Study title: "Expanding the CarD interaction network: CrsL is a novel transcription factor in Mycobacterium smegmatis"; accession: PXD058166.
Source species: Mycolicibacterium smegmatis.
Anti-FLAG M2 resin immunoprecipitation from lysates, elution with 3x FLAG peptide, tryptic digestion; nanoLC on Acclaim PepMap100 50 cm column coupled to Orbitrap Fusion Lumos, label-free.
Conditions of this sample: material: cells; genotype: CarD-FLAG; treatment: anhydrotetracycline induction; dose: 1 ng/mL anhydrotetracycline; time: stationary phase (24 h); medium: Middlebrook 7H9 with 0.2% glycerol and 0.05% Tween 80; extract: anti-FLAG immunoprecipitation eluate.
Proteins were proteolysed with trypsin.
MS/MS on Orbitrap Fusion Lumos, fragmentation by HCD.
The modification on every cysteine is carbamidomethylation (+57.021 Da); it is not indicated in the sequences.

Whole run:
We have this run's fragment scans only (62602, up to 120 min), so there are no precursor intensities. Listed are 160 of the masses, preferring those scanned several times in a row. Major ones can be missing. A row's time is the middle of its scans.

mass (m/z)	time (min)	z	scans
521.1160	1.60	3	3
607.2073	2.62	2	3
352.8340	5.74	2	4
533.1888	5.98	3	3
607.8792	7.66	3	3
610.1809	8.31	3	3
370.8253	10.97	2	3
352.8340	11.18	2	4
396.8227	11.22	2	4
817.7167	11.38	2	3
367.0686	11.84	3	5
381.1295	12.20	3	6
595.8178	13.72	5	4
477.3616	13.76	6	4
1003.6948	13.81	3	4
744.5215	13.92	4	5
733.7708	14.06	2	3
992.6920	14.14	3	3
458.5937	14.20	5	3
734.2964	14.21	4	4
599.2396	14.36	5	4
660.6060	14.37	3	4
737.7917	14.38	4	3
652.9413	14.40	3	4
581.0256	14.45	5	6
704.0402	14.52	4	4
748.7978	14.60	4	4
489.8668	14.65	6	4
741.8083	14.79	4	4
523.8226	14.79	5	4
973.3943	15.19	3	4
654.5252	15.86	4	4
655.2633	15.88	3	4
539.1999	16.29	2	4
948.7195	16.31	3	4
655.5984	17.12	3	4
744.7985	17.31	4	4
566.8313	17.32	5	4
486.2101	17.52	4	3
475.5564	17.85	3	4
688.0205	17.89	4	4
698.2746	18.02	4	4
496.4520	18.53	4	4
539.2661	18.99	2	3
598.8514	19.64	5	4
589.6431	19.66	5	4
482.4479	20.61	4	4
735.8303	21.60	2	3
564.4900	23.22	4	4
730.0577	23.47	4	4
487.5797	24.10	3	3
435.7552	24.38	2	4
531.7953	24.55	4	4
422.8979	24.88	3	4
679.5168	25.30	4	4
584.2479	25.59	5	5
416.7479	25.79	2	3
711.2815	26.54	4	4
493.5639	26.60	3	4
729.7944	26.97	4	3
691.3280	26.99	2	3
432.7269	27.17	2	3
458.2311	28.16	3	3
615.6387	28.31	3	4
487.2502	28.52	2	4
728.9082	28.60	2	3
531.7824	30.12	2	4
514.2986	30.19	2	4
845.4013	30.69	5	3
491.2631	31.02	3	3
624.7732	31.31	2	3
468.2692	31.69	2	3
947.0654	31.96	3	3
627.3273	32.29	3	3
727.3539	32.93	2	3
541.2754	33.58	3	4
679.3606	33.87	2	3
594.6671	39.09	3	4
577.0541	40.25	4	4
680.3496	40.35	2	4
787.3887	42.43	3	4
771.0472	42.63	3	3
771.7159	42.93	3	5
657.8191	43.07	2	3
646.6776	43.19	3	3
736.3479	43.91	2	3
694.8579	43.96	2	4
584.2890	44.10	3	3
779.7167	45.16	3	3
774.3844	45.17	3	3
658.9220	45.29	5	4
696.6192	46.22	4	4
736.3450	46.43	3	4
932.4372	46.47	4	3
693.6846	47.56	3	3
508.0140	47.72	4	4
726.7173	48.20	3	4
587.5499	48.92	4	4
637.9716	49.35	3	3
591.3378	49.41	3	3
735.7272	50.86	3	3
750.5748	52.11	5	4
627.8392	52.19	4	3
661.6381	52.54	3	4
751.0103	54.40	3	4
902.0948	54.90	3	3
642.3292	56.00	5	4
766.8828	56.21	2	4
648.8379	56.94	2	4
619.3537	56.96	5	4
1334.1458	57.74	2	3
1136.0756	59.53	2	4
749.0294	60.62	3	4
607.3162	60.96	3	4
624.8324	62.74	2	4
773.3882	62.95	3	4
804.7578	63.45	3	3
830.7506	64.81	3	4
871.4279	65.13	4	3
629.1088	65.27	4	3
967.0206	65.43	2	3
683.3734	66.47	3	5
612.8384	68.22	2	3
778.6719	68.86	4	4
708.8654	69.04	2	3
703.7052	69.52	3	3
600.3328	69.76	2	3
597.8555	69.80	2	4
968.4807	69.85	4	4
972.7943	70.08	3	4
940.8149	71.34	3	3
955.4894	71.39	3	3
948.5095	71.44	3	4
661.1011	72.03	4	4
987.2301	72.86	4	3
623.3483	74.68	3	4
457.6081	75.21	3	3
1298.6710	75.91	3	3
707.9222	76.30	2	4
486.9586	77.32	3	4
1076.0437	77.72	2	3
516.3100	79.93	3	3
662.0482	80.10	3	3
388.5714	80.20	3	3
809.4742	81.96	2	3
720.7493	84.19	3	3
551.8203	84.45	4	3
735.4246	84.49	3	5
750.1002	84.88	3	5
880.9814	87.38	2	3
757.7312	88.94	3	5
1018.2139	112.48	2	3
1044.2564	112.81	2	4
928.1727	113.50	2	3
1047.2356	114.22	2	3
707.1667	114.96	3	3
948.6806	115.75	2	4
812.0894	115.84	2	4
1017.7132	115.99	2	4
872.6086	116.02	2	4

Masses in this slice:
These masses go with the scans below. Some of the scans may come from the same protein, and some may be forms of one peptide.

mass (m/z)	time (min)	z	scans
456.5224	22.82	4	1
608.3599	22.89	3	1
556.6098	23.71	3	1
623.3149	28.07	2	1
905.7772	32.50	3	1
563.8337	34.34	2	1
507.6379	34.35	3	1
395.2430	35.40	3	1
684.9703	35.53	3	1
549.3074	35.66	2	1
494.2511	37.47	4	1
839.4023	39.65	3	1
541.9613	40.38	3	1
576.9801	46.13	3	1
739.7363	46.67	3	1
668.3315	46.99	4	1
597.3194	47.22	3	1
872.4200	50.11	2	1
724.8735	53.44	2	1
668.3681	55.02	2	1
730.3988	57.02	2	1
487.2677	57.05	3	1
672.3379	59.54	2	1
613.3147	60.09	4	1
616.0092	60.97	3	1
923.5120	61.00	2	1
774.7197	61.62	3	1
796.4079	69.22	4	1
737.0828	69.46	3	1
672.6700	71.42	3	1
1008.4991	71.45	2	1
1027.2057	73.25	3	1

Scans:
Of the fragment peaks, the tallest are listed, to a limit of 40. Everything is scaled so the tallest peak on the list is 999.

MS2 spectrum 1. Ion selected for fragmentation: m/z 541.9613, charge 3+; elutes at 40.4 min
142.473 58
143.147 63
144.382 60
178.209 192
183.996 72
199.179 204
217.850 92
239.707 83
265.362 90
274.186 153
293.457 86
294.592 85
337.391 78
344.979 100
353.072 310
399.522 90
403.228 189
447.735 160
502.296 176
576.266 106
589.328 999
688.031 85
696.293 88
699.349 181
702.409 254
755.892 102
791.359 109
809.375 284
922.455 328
Sequence: LLTDHNDLISVEVR
Confidence: 0.99
Other possibilities: nothing close
Source protein: Magnesium transport protein CorA (corA, A0R2B8)
Fragment assignments: 274.186 = y2 | 403.228 = y3 | 502.296 = y4 | 589.328 = y5 | 702.409 = y6 | 699.349 = y12^2+ | 755.892 = y13^2+ | 809.375 = b7 | 922.455 = b8 | 791.359 = b7-H2O | 199.179 = a2

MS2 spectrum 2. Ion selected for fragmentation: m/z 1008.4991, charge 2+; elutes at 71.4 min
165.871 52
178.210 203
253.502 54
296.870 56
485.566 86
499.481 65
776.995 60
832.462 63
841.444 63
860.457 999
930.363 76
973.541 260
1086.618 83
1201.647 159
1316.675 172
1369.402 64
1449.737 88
Sequence: VADGEDLDDLLPEAFAVAR
Confidence: 0.90
Other possibilities: nothing close
Source protein: Protein translocase subunit SecA 1 (secA1, P71533)
Fragment assignments: 860.457 = y8 | 973.541 = y9 | 1086.618 = y10 | 1201.647 = y11 | 1316.675 = y12 | 930.363 = b9

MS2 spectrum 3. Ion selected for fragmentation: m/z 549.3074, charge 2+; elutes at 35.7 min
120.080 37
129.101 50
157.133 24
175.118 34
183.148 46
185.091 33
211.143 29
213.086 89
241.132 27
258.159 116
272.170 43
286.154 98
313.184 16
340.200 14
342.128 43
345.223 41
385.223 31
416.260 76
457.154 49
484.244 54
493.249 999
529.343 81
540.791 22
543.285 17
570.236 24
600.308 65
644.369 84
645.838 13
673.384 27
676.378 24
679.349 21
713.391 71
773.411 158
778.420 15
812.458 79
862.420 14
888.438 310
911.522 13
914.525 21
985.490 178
Sequence: WVVIGPNGAGK
Confidence: 0.99
Other possibilities: nothing close
Source protein: ABC-type molybdenum transport system, ATPase component (MSMEG_1046, A0QRA5)
Fragment assignments: 543.285 = y6 | 600.308 = y7 | 713.391 = y8 | 812.458 = y9 | 911.522 = y10 | 286.154 = b2 | 385.223 = b3 | 129.101 = y1-H2O | 258.159 = a2 | 540.791 = prec-NH3^2+
Likely interfering peptide: IPDEDLAGLR (2+), giving 175.118 = y1 | 211.143 = b2 | 345.223 = y3 | 416.260 = y4 | 529.343 = y5 | 570.236 = b5 | 644.369 = y6 | 773.411 = y7 | 888.438 = y8 | 985.490 = y9

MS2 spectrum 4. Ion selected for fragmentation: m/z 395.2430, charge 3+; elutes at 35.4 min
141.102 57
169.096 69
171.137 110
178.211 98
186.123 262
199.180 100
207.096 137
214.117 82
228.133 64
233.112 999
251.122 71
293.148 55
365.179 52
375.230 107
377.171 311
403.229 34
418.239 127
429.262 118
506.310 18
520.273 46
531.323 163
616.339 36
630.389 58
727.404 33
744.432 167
Sequence: NVLLNVIDRK
Confidence: 0.99
Other possibilities: nothing close
Source protein: Protein translocase subunit SecA 1 (secA1, P71533)
Fragment assignments: 418.239 = y3 | 531.323 = y4 | 630.389 = y5 | 744.432 = y6 | 429.262 = y7^2+ | 214.117 = b2 | 727.404 = y6-NH3 | 186.123 = a2

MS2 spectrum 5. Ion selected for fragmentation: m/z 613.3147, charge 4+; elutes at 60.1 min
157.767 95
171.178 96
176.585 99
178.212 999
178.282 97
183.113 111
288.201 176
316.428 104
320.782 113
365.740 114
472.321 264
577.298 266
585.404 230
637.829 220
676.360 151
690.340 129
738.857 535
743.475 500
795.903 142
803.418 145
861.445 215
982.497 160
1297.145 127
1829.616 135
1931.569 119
Sequence: KVADYVNALSDDVEKLSDAELR
Confidence: 0.90
Other possibilities: nothing close
Source protein: Protein translocase subunit SecA 1 (secA1, P71533)
Fragment assignments: 288.201 = y2 | 690.340 = y6 | 803.418 = y7 | 637.829 = y11^2+ | 738.857 = y13^2+ | 577.298 = b5 | 676.360 = b6 | 861.445 = b8

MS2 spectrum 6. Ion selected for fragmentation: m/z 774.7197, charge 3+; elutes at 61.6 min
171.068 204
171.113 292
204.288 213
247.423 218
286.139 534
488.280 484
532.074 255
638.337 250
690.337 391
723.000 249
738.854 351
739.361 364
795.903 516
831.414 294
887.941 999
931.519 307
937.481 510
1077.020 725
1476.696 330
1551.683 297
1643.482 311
Sequence: VADYVNALSDDVEKLSDAELR
Confidence: 0.90
Other possibilities: nothing close
Source protein: Protein translocase subunit SecA 1 (secA1, P71533)
Fragment assignments: 488.280 = y4 | 690.337 = y6 | 931.519 = y8 | 1476.696 = y13 | 738.854 = y13^2+ | 887.941 = y16^2+ | 937.481 = y17^2+ | 171.113 = b2 | 286.139 = b3 | 739.361 = y13^2+ iso1

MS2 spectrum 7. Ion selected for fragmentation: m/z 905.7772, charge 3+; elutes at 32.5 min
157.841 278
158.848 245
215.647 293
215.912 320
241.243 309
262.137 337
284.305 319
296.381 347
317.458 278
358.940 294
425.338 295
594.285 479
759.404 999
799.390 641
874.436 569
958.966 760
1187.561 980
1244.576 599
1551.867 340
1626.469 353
Sequence: AKGIDNEAPPLTYTGPSEDGTAQVQR
Confidence: 0.60
Other possibilities: nothing close
Source protein: Protein translocase subunit SecA 1 (secA1, P71533), if the peptide is right
Fragment assignments: 759.404 = y7 | 874.436 = y8 | 1187.561 = y11 | 594.285 = y11^2+ | 1244.576 = y12 | 958.966 = y18^2+ | 799.390 = b8

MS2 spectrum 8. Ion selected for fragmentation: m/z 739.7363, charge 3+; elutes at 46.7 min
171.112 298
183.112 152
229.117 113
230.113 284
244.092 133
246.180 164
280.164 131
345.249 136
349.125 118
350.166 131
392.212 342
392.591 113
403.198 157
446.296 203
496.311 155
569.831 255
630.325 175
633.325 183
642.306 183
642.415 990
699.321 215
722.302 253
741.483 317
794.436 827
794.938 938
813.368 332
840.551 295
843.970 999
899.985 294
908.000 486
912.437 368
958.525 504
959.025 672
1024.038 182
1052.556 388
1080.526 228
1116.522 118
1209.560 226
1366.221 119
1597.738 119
Sequence: LGMTQVFDENNKVVPVTVVK
Confidence: 0.99
Other possibilities: nothing close
Source protein: Large ribosomal subunit protein uL3 (rplC, A0QSD1)
Fragment assignments: 246.180 = y2 | 345.249 = y3 | 446.296 = y4 | 642.415 = y6 | 741.483 = y7 | 840.551 = y8 | 794.436 = y14^2+ | 843.970 = y15^2+ | 908.000 = y16^2+ | 958.525 = y17^2+ | 1024.038 = y18^2+ | 1052.556 = y19^2+ | 171.112 = b2 | 403.198 = b4 | 630.325 = b6 | 230.113 = internal TQ | 244.092 = internal EN | 496.311 = internal PVTVV | 794.938 = y14^2+ iso1 | 959.025 = y17^2+ iso1

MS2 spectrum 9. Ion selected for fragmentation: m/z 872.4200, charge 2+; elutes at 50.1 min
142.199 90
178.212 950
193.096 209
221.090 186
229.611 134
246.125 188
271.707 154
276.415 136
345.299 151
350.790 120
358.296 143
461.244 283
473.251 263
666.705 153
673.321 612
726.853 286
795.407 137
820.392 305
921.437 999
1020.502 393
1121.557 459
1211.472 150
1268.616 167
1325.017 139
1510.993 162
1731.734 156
Sequence: GYAPSFTVTFPDGQTR
Confidence: 0.99
Other possibilities: nothing close
Source protein: Conserved membrane protein (MSMEG_0973, A0QR37)
Fragment assignments: 461.244 = y4 | 673.321 = y6 | 820.392 = y7 | 921.437 = y8 | 1020.502 = y9 | 1121.557 = y10 | 1268.616 = y11 | 726.853 = y13^2+ | 221.090 = b2 | 193.096 = a2

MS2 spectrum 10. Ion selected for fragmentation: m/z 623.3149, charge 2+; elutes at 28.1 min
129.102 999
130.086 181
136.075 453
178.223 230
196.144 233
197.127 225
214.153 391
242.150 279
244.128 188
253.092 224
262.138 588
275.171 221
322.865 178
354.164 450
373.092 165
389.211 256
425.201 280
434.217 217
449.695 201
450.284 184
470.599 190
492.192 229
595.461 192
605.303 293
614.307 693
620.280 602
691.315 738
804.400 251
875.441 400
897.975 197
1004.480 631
Sequence: QIEAIAGEGAMR
Confidence: 0.99
Other possibilities: nothing close
Source protein: Protein translocase subunit SecA 1 (secA1, P71533)
Fragment assignments: 434.217 = y4 | 620.280 = y6 | 691.315 = y7 | 804.400 = y8 | 875.441 = y9 | 1004.480 = y10 | 242.150 = b2 | 354.164 = b3-NH3 | 425.201 = b4-NH3 | 214.153 = a2 | 614.307 = prec-H2O^2+

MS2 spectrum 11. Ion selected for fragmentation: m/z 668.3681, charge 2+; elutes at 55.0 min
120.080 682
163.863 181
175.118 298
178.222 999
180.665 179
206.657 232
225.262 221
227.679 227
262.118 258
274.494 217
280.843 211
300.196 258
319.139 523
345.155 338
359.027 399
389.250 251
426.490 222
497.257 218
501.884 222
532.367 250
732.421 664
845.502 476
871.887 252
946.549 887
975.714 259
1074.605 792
Sequence: FNGATLETLLTR
Confidence: 0.99
Other possibilities: nothing close
Source protein: Protein translocase subunit SecA 1 (secA1, P71533)
Fragment assignments: 175.118 = y1 | 389.250 = y3 | 732.421 = y6 | 845.502 = y7 | 946.549 = y8 | 1074.605 = y10 | 262.118 = b2 | 319.139 = b3 | 120.080 = immonium F

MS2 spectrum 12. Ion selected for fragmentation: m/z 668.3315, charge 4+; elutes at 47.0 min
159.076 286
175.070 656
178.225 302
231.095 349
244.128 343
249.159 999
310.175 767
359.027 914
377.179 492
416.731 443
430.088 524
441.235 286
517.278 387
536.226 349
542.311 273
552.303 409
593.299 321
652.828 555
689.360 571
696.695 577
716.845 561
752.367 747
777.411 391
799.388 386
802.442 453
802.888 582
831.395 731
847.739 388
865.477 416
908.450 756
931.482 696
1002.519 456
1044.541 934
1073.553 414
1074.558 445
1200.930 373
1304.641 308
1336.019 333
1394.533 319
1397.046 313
Sequence: LYDKLSGMTGTAETEAAELHEIYK
Confidence: 0.99
Other possibilities: nothing close
Source protein: Protein translocase subunit SecA 1 (secA1, P71533)
Fragment assignments: 310.175 = y2 | 552.303 = y4 | 689.360 = y5 | 802.442 = y6 | 931.482 = y7 | 1002.519 = y8 | 1073.553 = y9 | 716.845 = y12^2+ | 752.367 = y13^2+ | 802.888 = y14^2+ | 831.395 = y15^2+ | 777.411 = b7 | 908.450 = b8 | 593.299 = y10-NH3^2+ | 249.159 = a2 | 159.076 = internal TG | 231.095 = internal ET | 244.128 = internal DK | 1074.558 = y9 iso1

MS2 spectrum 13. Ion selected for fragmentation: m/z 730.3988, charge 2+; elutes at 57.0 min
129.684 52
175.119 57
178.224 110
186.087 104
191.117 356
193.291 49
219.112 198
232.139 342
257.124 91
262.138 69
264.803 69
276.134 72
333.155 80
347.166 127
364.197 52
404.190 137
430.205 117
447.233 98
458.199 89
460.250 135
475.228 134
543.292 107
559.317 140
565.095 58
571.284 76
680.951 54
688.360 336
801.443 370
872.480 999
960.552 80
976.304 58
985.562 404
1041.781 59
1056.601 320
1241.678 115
Sequence: AFGQAIALEVIDGR
Confidence: 0.99
Other possibilities: nothing close
Source protein: ABC-type molybdenum transport system, ATPase component (MSMEG_1046, A0QRA5)
Fragment assignments: 175.119 = y1 | 232.139 = y2 | 347.166 = y3 | 460.250 = y4 | 559.317 = y5 | 688.360 = y6 | 801.443 = y7 | 872.480 = y8 | 985.562 = y9 | 1056.601 = y10 | 1241.678 = y12 | 219.112 = b2 | 276.134 = b3 | 404.190 = b4 | 475.228 = b5 | 458.199 = b5-NH3 | 571.284 = b6-NH3 | 191.117 = a2 | 447.233 = a5 | 186.087 = internal GQ | 257.124 = internal GQA | 333.155 = internal FGQ

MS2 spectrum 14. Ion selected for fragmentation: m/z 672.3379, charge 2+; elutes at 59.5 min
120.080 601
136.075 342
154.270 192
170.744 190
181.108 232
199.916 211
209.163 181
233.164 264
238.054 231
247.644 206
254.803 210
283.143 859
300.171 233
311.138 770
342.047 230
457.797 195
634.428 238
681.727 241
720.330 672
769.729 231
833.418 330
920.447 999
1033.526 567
Sequence: FYLSLGDELMR
Confidence: 0.90
Other possibilities: nothing close
Source protein: Protein translocase subunit SecA 1 (secA1, P71533)
Fragment assignments: 720.330 = y6 | 833.418 = y7 | 920.447 = y8 | 1033.526 = y9 | 311.138 = b2 | 283.143 = a2 | 120.080 = immonium F | 136.075 = immonium Y

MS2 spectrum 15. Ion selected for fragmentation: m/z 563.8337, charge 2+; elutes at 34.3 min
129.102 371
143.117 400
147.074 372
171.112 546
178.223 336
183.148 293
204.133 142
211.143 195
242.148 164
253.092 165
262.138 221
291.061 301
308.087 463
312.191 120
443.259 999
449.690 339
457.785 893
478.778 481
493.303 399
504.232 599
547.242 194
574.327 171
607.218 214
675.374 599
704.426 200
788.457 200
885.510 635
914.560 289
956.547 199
Sequence: AVAPLTQALSR
Confidence: 0.99
Other possibilities: nothing close
Source protein: Magnesium transport protein CorA (corA, A0R2B8)
Fragment assignments: 574.327 = y5 | 675.374 = y6 | 788.457 = y7 | 885.510 = y8 | 443.259 = y8^2+ | 956.547 = y9 | 478.778 = y9^2+ | 171.112 = b2 | 242.148 = b3 | 143.117 = a2 | 183.148 = internal PL-CO | 211.143 = internal PL | 312.191 = internal PLT

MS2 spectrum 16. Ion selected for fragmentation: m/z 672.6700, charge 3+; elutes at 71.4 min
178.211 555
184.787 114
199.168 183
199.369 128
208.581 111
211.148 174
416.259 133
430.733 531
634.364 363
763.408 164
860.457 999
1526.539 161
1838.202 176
Sequence: VADGEDLDDLLPEAFAVAR
Confidence: 0.60
Other possibilities: nothing close
Source protein: Protein translocase subunit SecA 1 (secA1, P71533), if the peptide is right
Fragment assignments: 416.259 = y4 | 634.364 = y6 | 763.408 = y7 | 860.457 = y8 | 430.733 = y8^2+

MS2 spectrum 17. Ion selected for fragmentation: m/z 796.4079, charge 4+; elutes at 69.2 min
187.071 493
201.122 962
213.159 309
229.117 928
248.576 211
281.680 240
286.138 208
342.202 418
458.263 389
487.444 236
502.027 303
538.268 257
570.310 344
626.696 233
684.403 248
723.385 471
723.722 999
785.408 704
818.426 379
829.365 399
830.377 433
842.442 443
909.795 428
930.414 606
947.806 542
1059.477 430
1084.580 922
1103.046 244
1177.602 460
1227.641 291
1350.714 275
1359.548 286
Sequence: DLIDSDAVGEPGELTREELLDALIKDAER
Confidence: 0.60
Other possibilities: nothing close
Source protein: Protein translocase subunit SecA 1 (secA1, P71533), if the peptide is right
Fragment assignments: 458.263 = y8^2+ | 1084.580 = y19^2+ | 723.385 = y19^3+ | 1177.602 = y21^2+ | 785.408 = y21^3+ | 818.426 = y22^3+ | 947.806 = y26^3+ | 229.117 = b2 | 342.202 = b3 | 201.122 = a2 | 187.071 = internal DA | 286.138 = internal DAV | 723.722 = y19^3+ iso1

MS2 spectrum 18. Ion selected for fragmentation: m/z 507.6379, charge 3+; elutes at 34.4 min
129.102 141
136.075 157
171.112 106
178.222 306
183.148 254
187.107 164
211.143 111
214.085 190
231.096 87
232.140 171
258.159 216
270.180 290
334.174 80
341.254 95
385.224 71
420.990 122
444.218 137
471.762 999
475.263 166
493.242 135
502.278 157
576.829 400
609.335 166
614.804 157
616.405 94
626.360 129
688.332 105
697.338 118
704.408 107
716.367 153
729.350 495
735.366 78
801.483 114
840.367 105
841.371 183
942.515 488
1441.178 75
Sequence: LGVVPIPTNKPMVR
Confidence: 0.90
Other possibilities: nothing close
Source protein: Protein translocase subunit SecA 1 (secA1, P71533)
Fragment assignments: 502.278 = y4 | 942.515 = y8 | 471.762 = y8^2+ | 576.829 = y10^2+ | 626.360 = y11^2+ | 704.408 = y13^2+ | 171.112 = b2 | 270.180 = b3

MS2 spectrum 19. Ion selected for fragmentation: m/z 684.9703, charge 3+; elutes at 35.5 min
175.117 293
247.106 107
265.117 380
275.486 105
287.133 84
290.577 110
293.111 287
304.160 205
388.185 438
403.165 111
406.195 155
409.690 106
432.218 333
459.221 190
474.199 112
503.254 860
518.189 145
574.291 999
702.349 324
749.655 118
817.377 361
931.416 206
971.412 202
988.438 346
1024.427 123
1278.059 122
Sequence: EYIACLEDAGNDQAAQER
Confidence: 0.99
Other possibilities: nothing close
Source protein: DUF4190 domain-containing protein (MSMEG_3229, A0QXA5)
Fragment assignments: 175.117 = y1 | 304.160 = y2 | 432.218 = y3 | 503.254 = y4 | 574.291 = y5 | 702.349 = y6 | 817.377 = y7 | 931.416 = y8 | 988.438 = y9 | 293.111 = b2 | 406.195 = b3 | 287.133 = y2-NH3 | 971.412 = y9-NH3 | 388.185 = b3-H2O | 459.221 = b4-H2O | 265.117 = a2 | 403.165 = internal CLE | 474.199 = internal ACLE | 518.189 = internal CLED

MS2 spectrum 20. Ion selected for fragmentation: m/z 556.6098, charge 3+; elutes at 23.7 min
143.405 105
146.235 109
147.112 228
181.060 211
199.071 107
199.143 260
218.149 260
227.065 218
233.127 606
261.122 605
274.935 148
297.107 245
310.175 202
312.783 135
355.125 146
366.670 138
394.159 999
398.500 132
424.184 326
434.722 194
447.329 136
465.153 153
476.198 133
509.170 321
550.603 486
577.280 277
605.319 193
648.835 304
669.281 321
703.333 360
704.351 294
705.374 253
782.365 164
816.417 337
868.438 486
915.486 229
Sequence: QDQSDLIYKTEEAK
Confidence: 0.99
Other possibilities: nothing close
Source protein: Protein translocase subunit SecA 1 (secA1, P71533)
Fragment assignments: 147.112 = y1 | 218.149 = y2 | 577.280 = y5 | 705.374 = y6 | 868.438 = y7 | 434.722 = y7^2+ | 605.319 = y10^2+ | 648.835 = y11^2+ | 704.351 = y12-NH3^2+ | 227.065 = b2-NH3 | 355.125 = b3-NH3 | 669.281 = b6-H2O | 782.365 = b7-H2O | 550.603 = prec-H2O^3+

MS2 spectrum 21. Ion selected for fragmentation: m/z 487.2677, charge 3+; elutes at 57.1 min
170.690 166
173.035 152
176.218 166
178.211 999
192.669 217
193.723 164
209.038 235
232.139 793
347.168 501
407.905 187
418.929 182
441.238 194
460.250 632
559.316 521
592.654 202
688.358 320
The same neutral mass as scan 13, in a different charge state and at about the same time. The peaks in common include scan 13's y2, y3, y4, y5 and y6.
Sequence: AFGQAIALEVIDGR
Confidence: 0.90
Other possibilities: nothing close
Source protein: ABC-type molybdenum transport system, ATPase component (MSMEG_1046, A0QRA5)
Fragment assignments: 232.139 = y2 | 347.168 = y3 | 460.250 = y4 | 559.316 = y5 | 688.358 = y6

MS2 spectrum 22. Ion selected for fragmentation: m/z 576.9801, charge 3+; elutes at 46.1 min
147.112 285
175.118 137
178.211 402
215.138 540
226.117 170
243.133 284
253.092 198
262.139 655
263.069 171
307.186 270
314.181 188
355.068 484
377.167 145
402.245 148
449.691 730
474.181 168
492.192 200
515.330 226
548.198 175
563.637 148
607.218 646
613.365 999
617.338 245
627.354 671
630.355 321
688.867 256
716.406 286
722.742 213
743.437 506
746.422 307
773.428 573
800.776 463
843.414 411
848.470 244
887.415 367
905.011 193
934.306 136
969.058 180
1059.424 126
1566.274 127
Sequence: RVDAETGTGVLDLLNR
Confidence: 0.90
Other possibilities: nothing close
Source protein: Thiazole synthase (thiG, A0QQL0)
Fragment assignments: 175.118 = y1 | 402.245 = y3 | 515.330 = y4 | 630.355 = y5 | 743.437 = y6 | 887.415 = b9

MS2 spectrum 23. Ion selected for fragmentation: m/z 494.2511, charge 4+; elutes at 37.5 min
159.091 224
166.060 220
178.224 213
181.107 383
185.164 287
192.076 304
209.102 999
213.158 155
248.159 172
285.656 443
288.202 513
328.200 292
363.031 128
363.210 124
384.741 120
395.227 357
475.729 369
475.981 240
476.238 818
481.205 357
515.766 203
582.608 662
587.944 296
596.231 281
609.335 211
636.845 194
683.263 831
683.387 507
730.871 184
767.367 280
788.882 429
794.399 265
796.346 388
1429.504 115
Sequence: IVPMMEKDVHYEVDLR
Confidence: 0.90
Other possibilities: nothing close
Source protein: Protein translocase subunit SecA 1 (secA1, P71533)
Fragment assignments: 288.202 = y2 | 794.399 = y6 | 515.766 = y8^2+ | 767.367 = y12^2+ | 587.944 = y14^3+ | 213.158 = b2 | 185.164 = a2
Likely interfering peptide: CLKAPILSDSSCK (3+), giving 481.205 = y4 | 596.231 = y5 | 683.263 = y6 | 683.387 = b6 | 796.346 = y7

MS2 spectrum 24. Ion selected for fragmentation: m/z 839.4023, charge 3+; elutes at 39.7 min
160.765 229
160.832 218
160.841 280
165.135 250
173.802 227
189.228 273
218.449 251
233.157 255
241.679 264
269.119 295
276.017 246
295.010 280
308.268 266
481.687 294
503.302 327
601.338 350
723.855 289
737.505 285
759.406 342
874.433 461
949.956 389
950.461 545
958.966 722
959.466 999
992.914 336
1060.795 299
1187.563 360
Sequence: GIDNEAPPLTYTGPSEDGTAQVQR
Confidence: 0.60
Other possibilities: nothing close
Source protein: Protein translocase subunit SecA 1 (secA1, P71533), if the peptide is right
Fragment assignments: 601.338 = y5 | 759.406 = y7 | 874.433 = y8 | 1187.563 = y11 | 958.966 = y18^2+ | 949.956 = y18-H2O^2+ | 950.461 = y18-NH3^2+ | 959.466 = y18^2+ iso1

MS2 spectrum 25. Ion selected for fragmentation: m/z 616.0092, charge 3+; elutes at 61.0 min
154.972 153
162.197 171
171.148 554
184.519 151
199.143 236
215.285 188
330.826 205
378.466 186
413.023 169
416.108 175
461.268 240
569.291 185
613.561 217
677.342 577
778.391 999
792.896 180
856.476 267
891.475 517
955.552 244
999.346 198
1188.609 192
Sequence: VVASGLLTDVLTSENLSK
Confidence: 0.90
Other possibilities: nothing close
Source protein: ABC-type molybdenum transport system, ATPase component (MSMEG_1046, A0QRA5)
Fragment assignments: 461.268 = y4 | 677.342 = y6 | 778.391 = y7 | 891.475 = y8 | 199.143 = b2 | 856.476 = b9 | 955.552 = b10 | 1188.609 = y11-H2O | 171.148 = a2

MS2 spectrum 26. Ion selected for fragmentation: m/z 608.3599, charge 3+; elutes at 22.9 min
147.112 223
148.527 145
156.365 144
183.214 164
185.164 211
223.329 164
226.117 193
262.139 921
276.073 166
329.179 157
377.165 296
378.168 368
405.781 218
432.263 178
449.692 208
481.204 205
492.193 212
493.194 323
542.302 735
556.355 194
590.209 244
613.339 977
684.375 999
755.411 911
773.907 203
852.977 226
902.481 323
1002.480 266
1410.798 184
Sequence: KVIKPVAGQFAAAGVNPR
Confidence: 0.90
Other possibilities: nothing close
Source protein: Large ribosomal subunit protein uL3 (rplC, A0QSD1)
Fragment assignments: 542.302 = y5 | 613.339 = y6 | 684.375 = y7 | 755.411 = y8 | 902.481 = y9

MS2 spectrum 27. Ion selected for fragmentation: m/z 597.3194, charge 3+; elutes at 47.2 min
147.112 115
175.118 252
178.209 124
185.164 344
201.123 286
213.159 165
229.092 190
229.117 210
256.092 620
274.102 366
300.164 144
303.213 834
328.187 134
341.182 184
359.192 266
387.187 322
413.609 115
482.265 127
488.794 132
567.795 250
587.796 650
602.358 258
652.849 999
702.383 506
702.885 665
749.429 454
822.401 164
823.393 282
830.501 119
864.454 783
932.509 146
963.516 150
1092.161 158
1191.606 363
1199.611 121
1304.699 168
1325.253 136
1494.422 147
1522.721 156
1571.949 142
Sequence: GTDIVLGGNVDFLADKR
Confidence: 0.99
Other possibilities: nothing close
Source protein: Protein translocase subunit SecA 1 (secA1, P71533)
Fragment assignments: 175.118 = y1 | 303.213 = y2 | 602.358 = y5 | 749.429 = y6 | 864.454 = y7 | 963.516 = y8 | 482.265 = y8^2+ | 567.795 = y10^2+ | 1191.606 = y11 | 1304.699 = y12 | 652.849 = y12^2+ | 702.383 = y13^2+ | 274.102 = b3 | 387.187 = b4 | 587.796 = y11-NH3^2+ | 256.092 = b3-H2O | 359.192 = a4 | 185.164 = internal IV-CO | 201.123 = internal DI-CO | 213.159 = internal IV | 229.092 = internal GGN | 229.117 = internal DI | 328.187 = internal DIV | 702.885 = y13^2+ iso1

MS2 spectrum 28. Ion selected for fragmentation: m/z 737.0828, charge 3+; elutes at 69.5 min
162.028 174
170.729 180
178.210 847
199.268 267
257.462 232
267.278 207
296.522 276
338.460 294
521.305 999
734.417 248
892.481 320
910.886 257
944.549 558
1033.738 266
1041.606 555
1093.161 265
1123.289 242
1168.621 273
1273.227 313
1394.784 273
Sequence: LYPGVTGPLVGNPPIDFVVVR
Confidence: 0.60
Other possibilities: nothing close
Source protein: 3-isopropylmalate dehydrogenase (leuB, I7G821), if the peptide is right
Fragment assignments: 734.417 = y6 | 944.549 = y8 | 1041.606 = y9 | 521.305 = y9^2+ | 1168.621 = b12

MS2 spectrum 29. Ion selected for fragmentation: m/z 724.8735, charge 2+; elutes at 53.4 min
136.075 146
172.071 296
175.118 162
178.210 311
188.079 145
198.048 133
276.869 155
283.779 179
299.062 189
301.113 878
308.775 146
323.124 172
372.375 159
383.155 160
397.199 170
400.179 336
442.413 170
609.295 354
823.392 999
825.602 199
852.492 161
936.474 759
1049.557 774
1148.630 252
Sequence: NGEVLIVDEFTGR
Confidence: 0.99
Other possibilities: nothing close
Source protein: Protein translocase subunit SecA 1 (secA1, P71533)
Fragment assignments: 175.118 = y1 | 609.295 = y5 | 823.392 = y7 | 936.474 = y8 | 1049.557 = y9 | 1148.630 = y10 | 172.071 = b2 | 301.113 = b3 | 400.179 = b4 | 383.155 = b4-NH3

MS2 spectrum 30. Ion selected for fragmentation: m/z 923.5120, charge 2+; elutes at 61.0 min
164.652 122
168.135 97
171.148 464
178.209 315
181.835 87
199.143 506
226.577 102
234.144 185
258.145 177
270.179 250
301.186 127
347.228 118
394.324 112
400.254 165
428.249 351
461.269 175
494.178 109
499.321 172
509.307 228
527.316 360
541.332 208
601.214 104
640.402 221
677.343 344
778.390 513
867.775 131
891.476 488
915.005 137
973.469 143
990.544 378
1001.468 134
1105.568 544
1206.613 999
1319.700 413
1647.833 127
Same neutral mass as scan 25, in a different charge state and at about the same time. Recurring here: scan 25's b2, y4, y6, y7 and y8.
Sequence: VVASGLLTDVLTSENLSK
Confidence: 0.99
Other possibilities: nothing close
Source protein: ABC-type molybdenum transport system, ATPase component (MSMEG_1046, A0QRA5)
Fragment assignments: 234.144 = y2 | 347.228 = y3 | 461.269 = y4 | 677.343 = y6 | 778.390 = y7 | 891.476 = y8 | 990.544 = y9 | 1105.568 = y10 | 1206.613 = y11 | 1319.700 = y12 | 199.143 = b2 | 270.179 = b3 | 527.316 = b6 | 640.402 = b7 | 509.307 = b6-H2O | 171.148 = a2 | 499.321 = a6 | 258.145 = internal VAS

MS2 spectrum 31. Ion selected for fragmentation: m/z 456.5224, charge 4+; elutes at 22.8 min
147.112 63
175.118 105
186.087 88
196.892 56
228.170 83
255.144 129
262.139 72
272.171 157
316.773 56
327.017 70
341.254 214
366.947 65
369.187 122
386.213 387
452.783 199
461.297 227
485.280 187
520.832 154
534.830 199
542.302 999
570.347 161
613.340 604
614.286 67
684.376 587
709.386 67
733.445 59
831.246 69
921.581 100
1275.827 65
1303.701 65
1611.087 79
The same neutral mass as scan 26, in a different charge state and at about the same time. Shared peaks include scan 26's y5, y6 and y7.
Sequence: KVIKPVAGQFAAAGVNPR
Confidence: 0.99
Other possibilities: nothing close
Source protein: Large ribosomal subunit protein uL3 (rplC, A0QSD1)
Fragment assignments: 175.118 = y1 | 272.171 = y2 | 386.213 = y3 | 485.280 = y4 | 542.302 = y5 | 613.340 = y6 | 684.376 = y7 | 228.170 = b2 | 341.254 = b3 | 921.581 = b9 | 461.297 = b9^2+ | 534.830 = b10^2+ | 570.347 = b11^2+ | 255.144 = y2-NH3 | 369.187 = y3-NH3 | 452.783 = b9-NH3^2+ | 186.087 = internal GQ

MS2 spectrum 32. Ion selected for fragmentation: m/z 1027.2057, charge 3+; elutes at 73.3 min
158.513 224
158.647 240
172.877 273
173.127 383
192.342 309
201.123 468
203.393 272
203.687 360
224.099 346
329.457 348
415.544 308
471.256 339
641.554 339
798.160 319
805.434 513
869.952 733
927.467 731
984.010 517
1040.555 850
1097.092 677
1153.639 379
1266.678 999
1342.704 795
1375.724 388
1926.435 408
Sequence: SLMTDPELLLLDEPAAGLDLGGREDLVAR
Confidence: 0.90
Other possibilities: nothing close
Source protein: ABC-type molybdenum transport system, ATPase component (MSMEG_1046, A0QRA5)
Fragment assignments: 805.434 = y16^2+ | 869.952 = y17^2+ | 927.467 = y18^2+ | 984.010 = y19^2+ | 1040.555 = y20^2+ | 1097.092 = y21^2+ | 1153.639 = y22^2+ | 1266.678 = y24^2+ | 201.123 = b2 | 173.127 = a2

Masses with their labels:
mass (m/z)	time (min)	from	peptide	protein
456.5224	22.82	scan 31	KVIKPVAGQFAAAGVNPR	rplC
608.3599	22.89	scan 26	KVIKPVAGQFAAAGVNPR	rplC
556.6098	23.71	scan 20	QDQSDLIYKTEEAK	secA1
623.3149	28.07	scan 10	QIEAIAGEGAMR	secA1
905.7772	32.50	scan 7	AKGIDNEAPPLTYTGPSEDGTAQVQR (uncertain)	secA1, if the peptide is right
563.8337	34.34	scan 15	AVAPLTQALSR	corA
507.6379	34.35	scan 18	LGVVPIPTNKPMVR	secA1
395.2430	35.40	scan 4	NVLLNVIDRK	secA1
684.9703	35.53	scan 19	EYIACLEDAGNDQAAQER	DUF4190 domain-containing protein (A0QXA5)
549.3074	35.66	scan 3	WVVIGPNGAGK	ABC-type molybdenum transport system, ATPase component (A0QRA5)
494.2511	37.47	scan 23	IVPMMEKDVHYEVDLR	secA1
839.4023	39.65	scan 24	GIDNEAPPLTYTGPSEDGTAQVQR (uncertain)	secA1, if the peptide is right
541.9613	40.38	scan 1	LLTDHNDLISVEVR	corA
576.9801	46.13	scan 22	RVDAETGTGVLDLLNR	thiG
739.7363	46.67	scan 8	LGMTQVFDENNKVVPVTVVK	rplC
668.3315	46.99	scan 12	LYDKLSGMTGTAETEAAELHEIYK	secA1
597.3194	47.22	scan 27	GTDIVLGGNVDFLADKR	secA1
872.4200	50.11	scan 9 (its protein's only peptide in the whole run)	GYAPSFTVTFPDGQTR	Conserved membrane protein (A0QR37) (rests on one peptide)
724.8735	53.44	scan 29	NGEVLIVDEFTGR	secA1
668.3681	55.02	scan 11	FNGATLETLLTR	secA1
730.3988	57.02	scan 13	AFGQAIALEVIDGR	ABC-type molybdenum transport system, ATPase component (A0QRA5)
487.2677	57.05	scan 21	AFGQAIALEVIDGR	ABC-type molybdenum transport system, ATPase component (A0QRA5)
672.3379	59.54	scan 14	FYLSLGDELMR	secA1
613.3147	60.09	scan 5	KVADYVNALSDDVEKLSDAELR	secA1
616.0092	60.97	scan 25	VVASGLLTDVLTSENLSK	ABC-type molybdenum transport system, ATPase component (A0QRA5)
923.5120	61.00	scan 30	VVASGLLTDVLTSENLSK	ABC-type molybdenum transport system, ATPase component (A0QRA5)
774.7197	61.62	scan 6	VADYVNALSDDVEKLSDAELR	secA1
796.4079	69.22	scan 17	DLIDSDAVGEPGELTREELLDALIKDAER (uncertain)	secA1, if the peptide is right
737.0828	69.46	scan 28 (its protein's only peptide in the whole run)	LYPGVTGPLVGNPPIDFVVVR (uncertain)	leuB, if the peptide is right (rests on one peptide)
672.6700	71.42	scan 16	VADGEDLDDLLPEAFAVAR (uncertain)	secA1, if the peptide is right
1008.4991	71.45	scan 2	VADGEDLDDLLPEAFAVAR	secA1
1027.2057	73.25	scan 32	SLMTDPELLLLDEPAAGLDLGGREDLVAR	ABC-type molybdenum transport system, ATPase component (A0QRA5)

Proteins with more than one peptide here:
- Scans 1 and 15: 2 peptides of Magnesium transport protein CorA (corA, A0R2B8). These scans cover residues 228-252 of its 355 residues.
- Scans 2, 4, 5, 6, 10, 11, 12, 14, 18, 20, 23, 27 and 29: 13 peptides of Protein translocase subunit SecA 1 (secA1, P71533). These scans cover residues 19-40, 50-68, 238-253, 308-320, 361-412, 488-504, 579-589, 591-602, 750-761 and 766-775 of its 953 residues. Scans 7, 16, 17 and 24 may belong here too.
- Scans 3, 13, 21, 25, 30 and 32: 4 peptides of ABC-type molybdenum transport system, ATPase component (MSMEG_1046, A0QRA5). These scans cover residues 44-54, 168-196 and 234-265 of its 282 residues.
- Scans 8, 26 and 31: 2 peptides of Large ribosomal subunit protein uL3 (rplC, A0QSD1). These scans cover residues 11-30 and 61-78 of its 217 residues.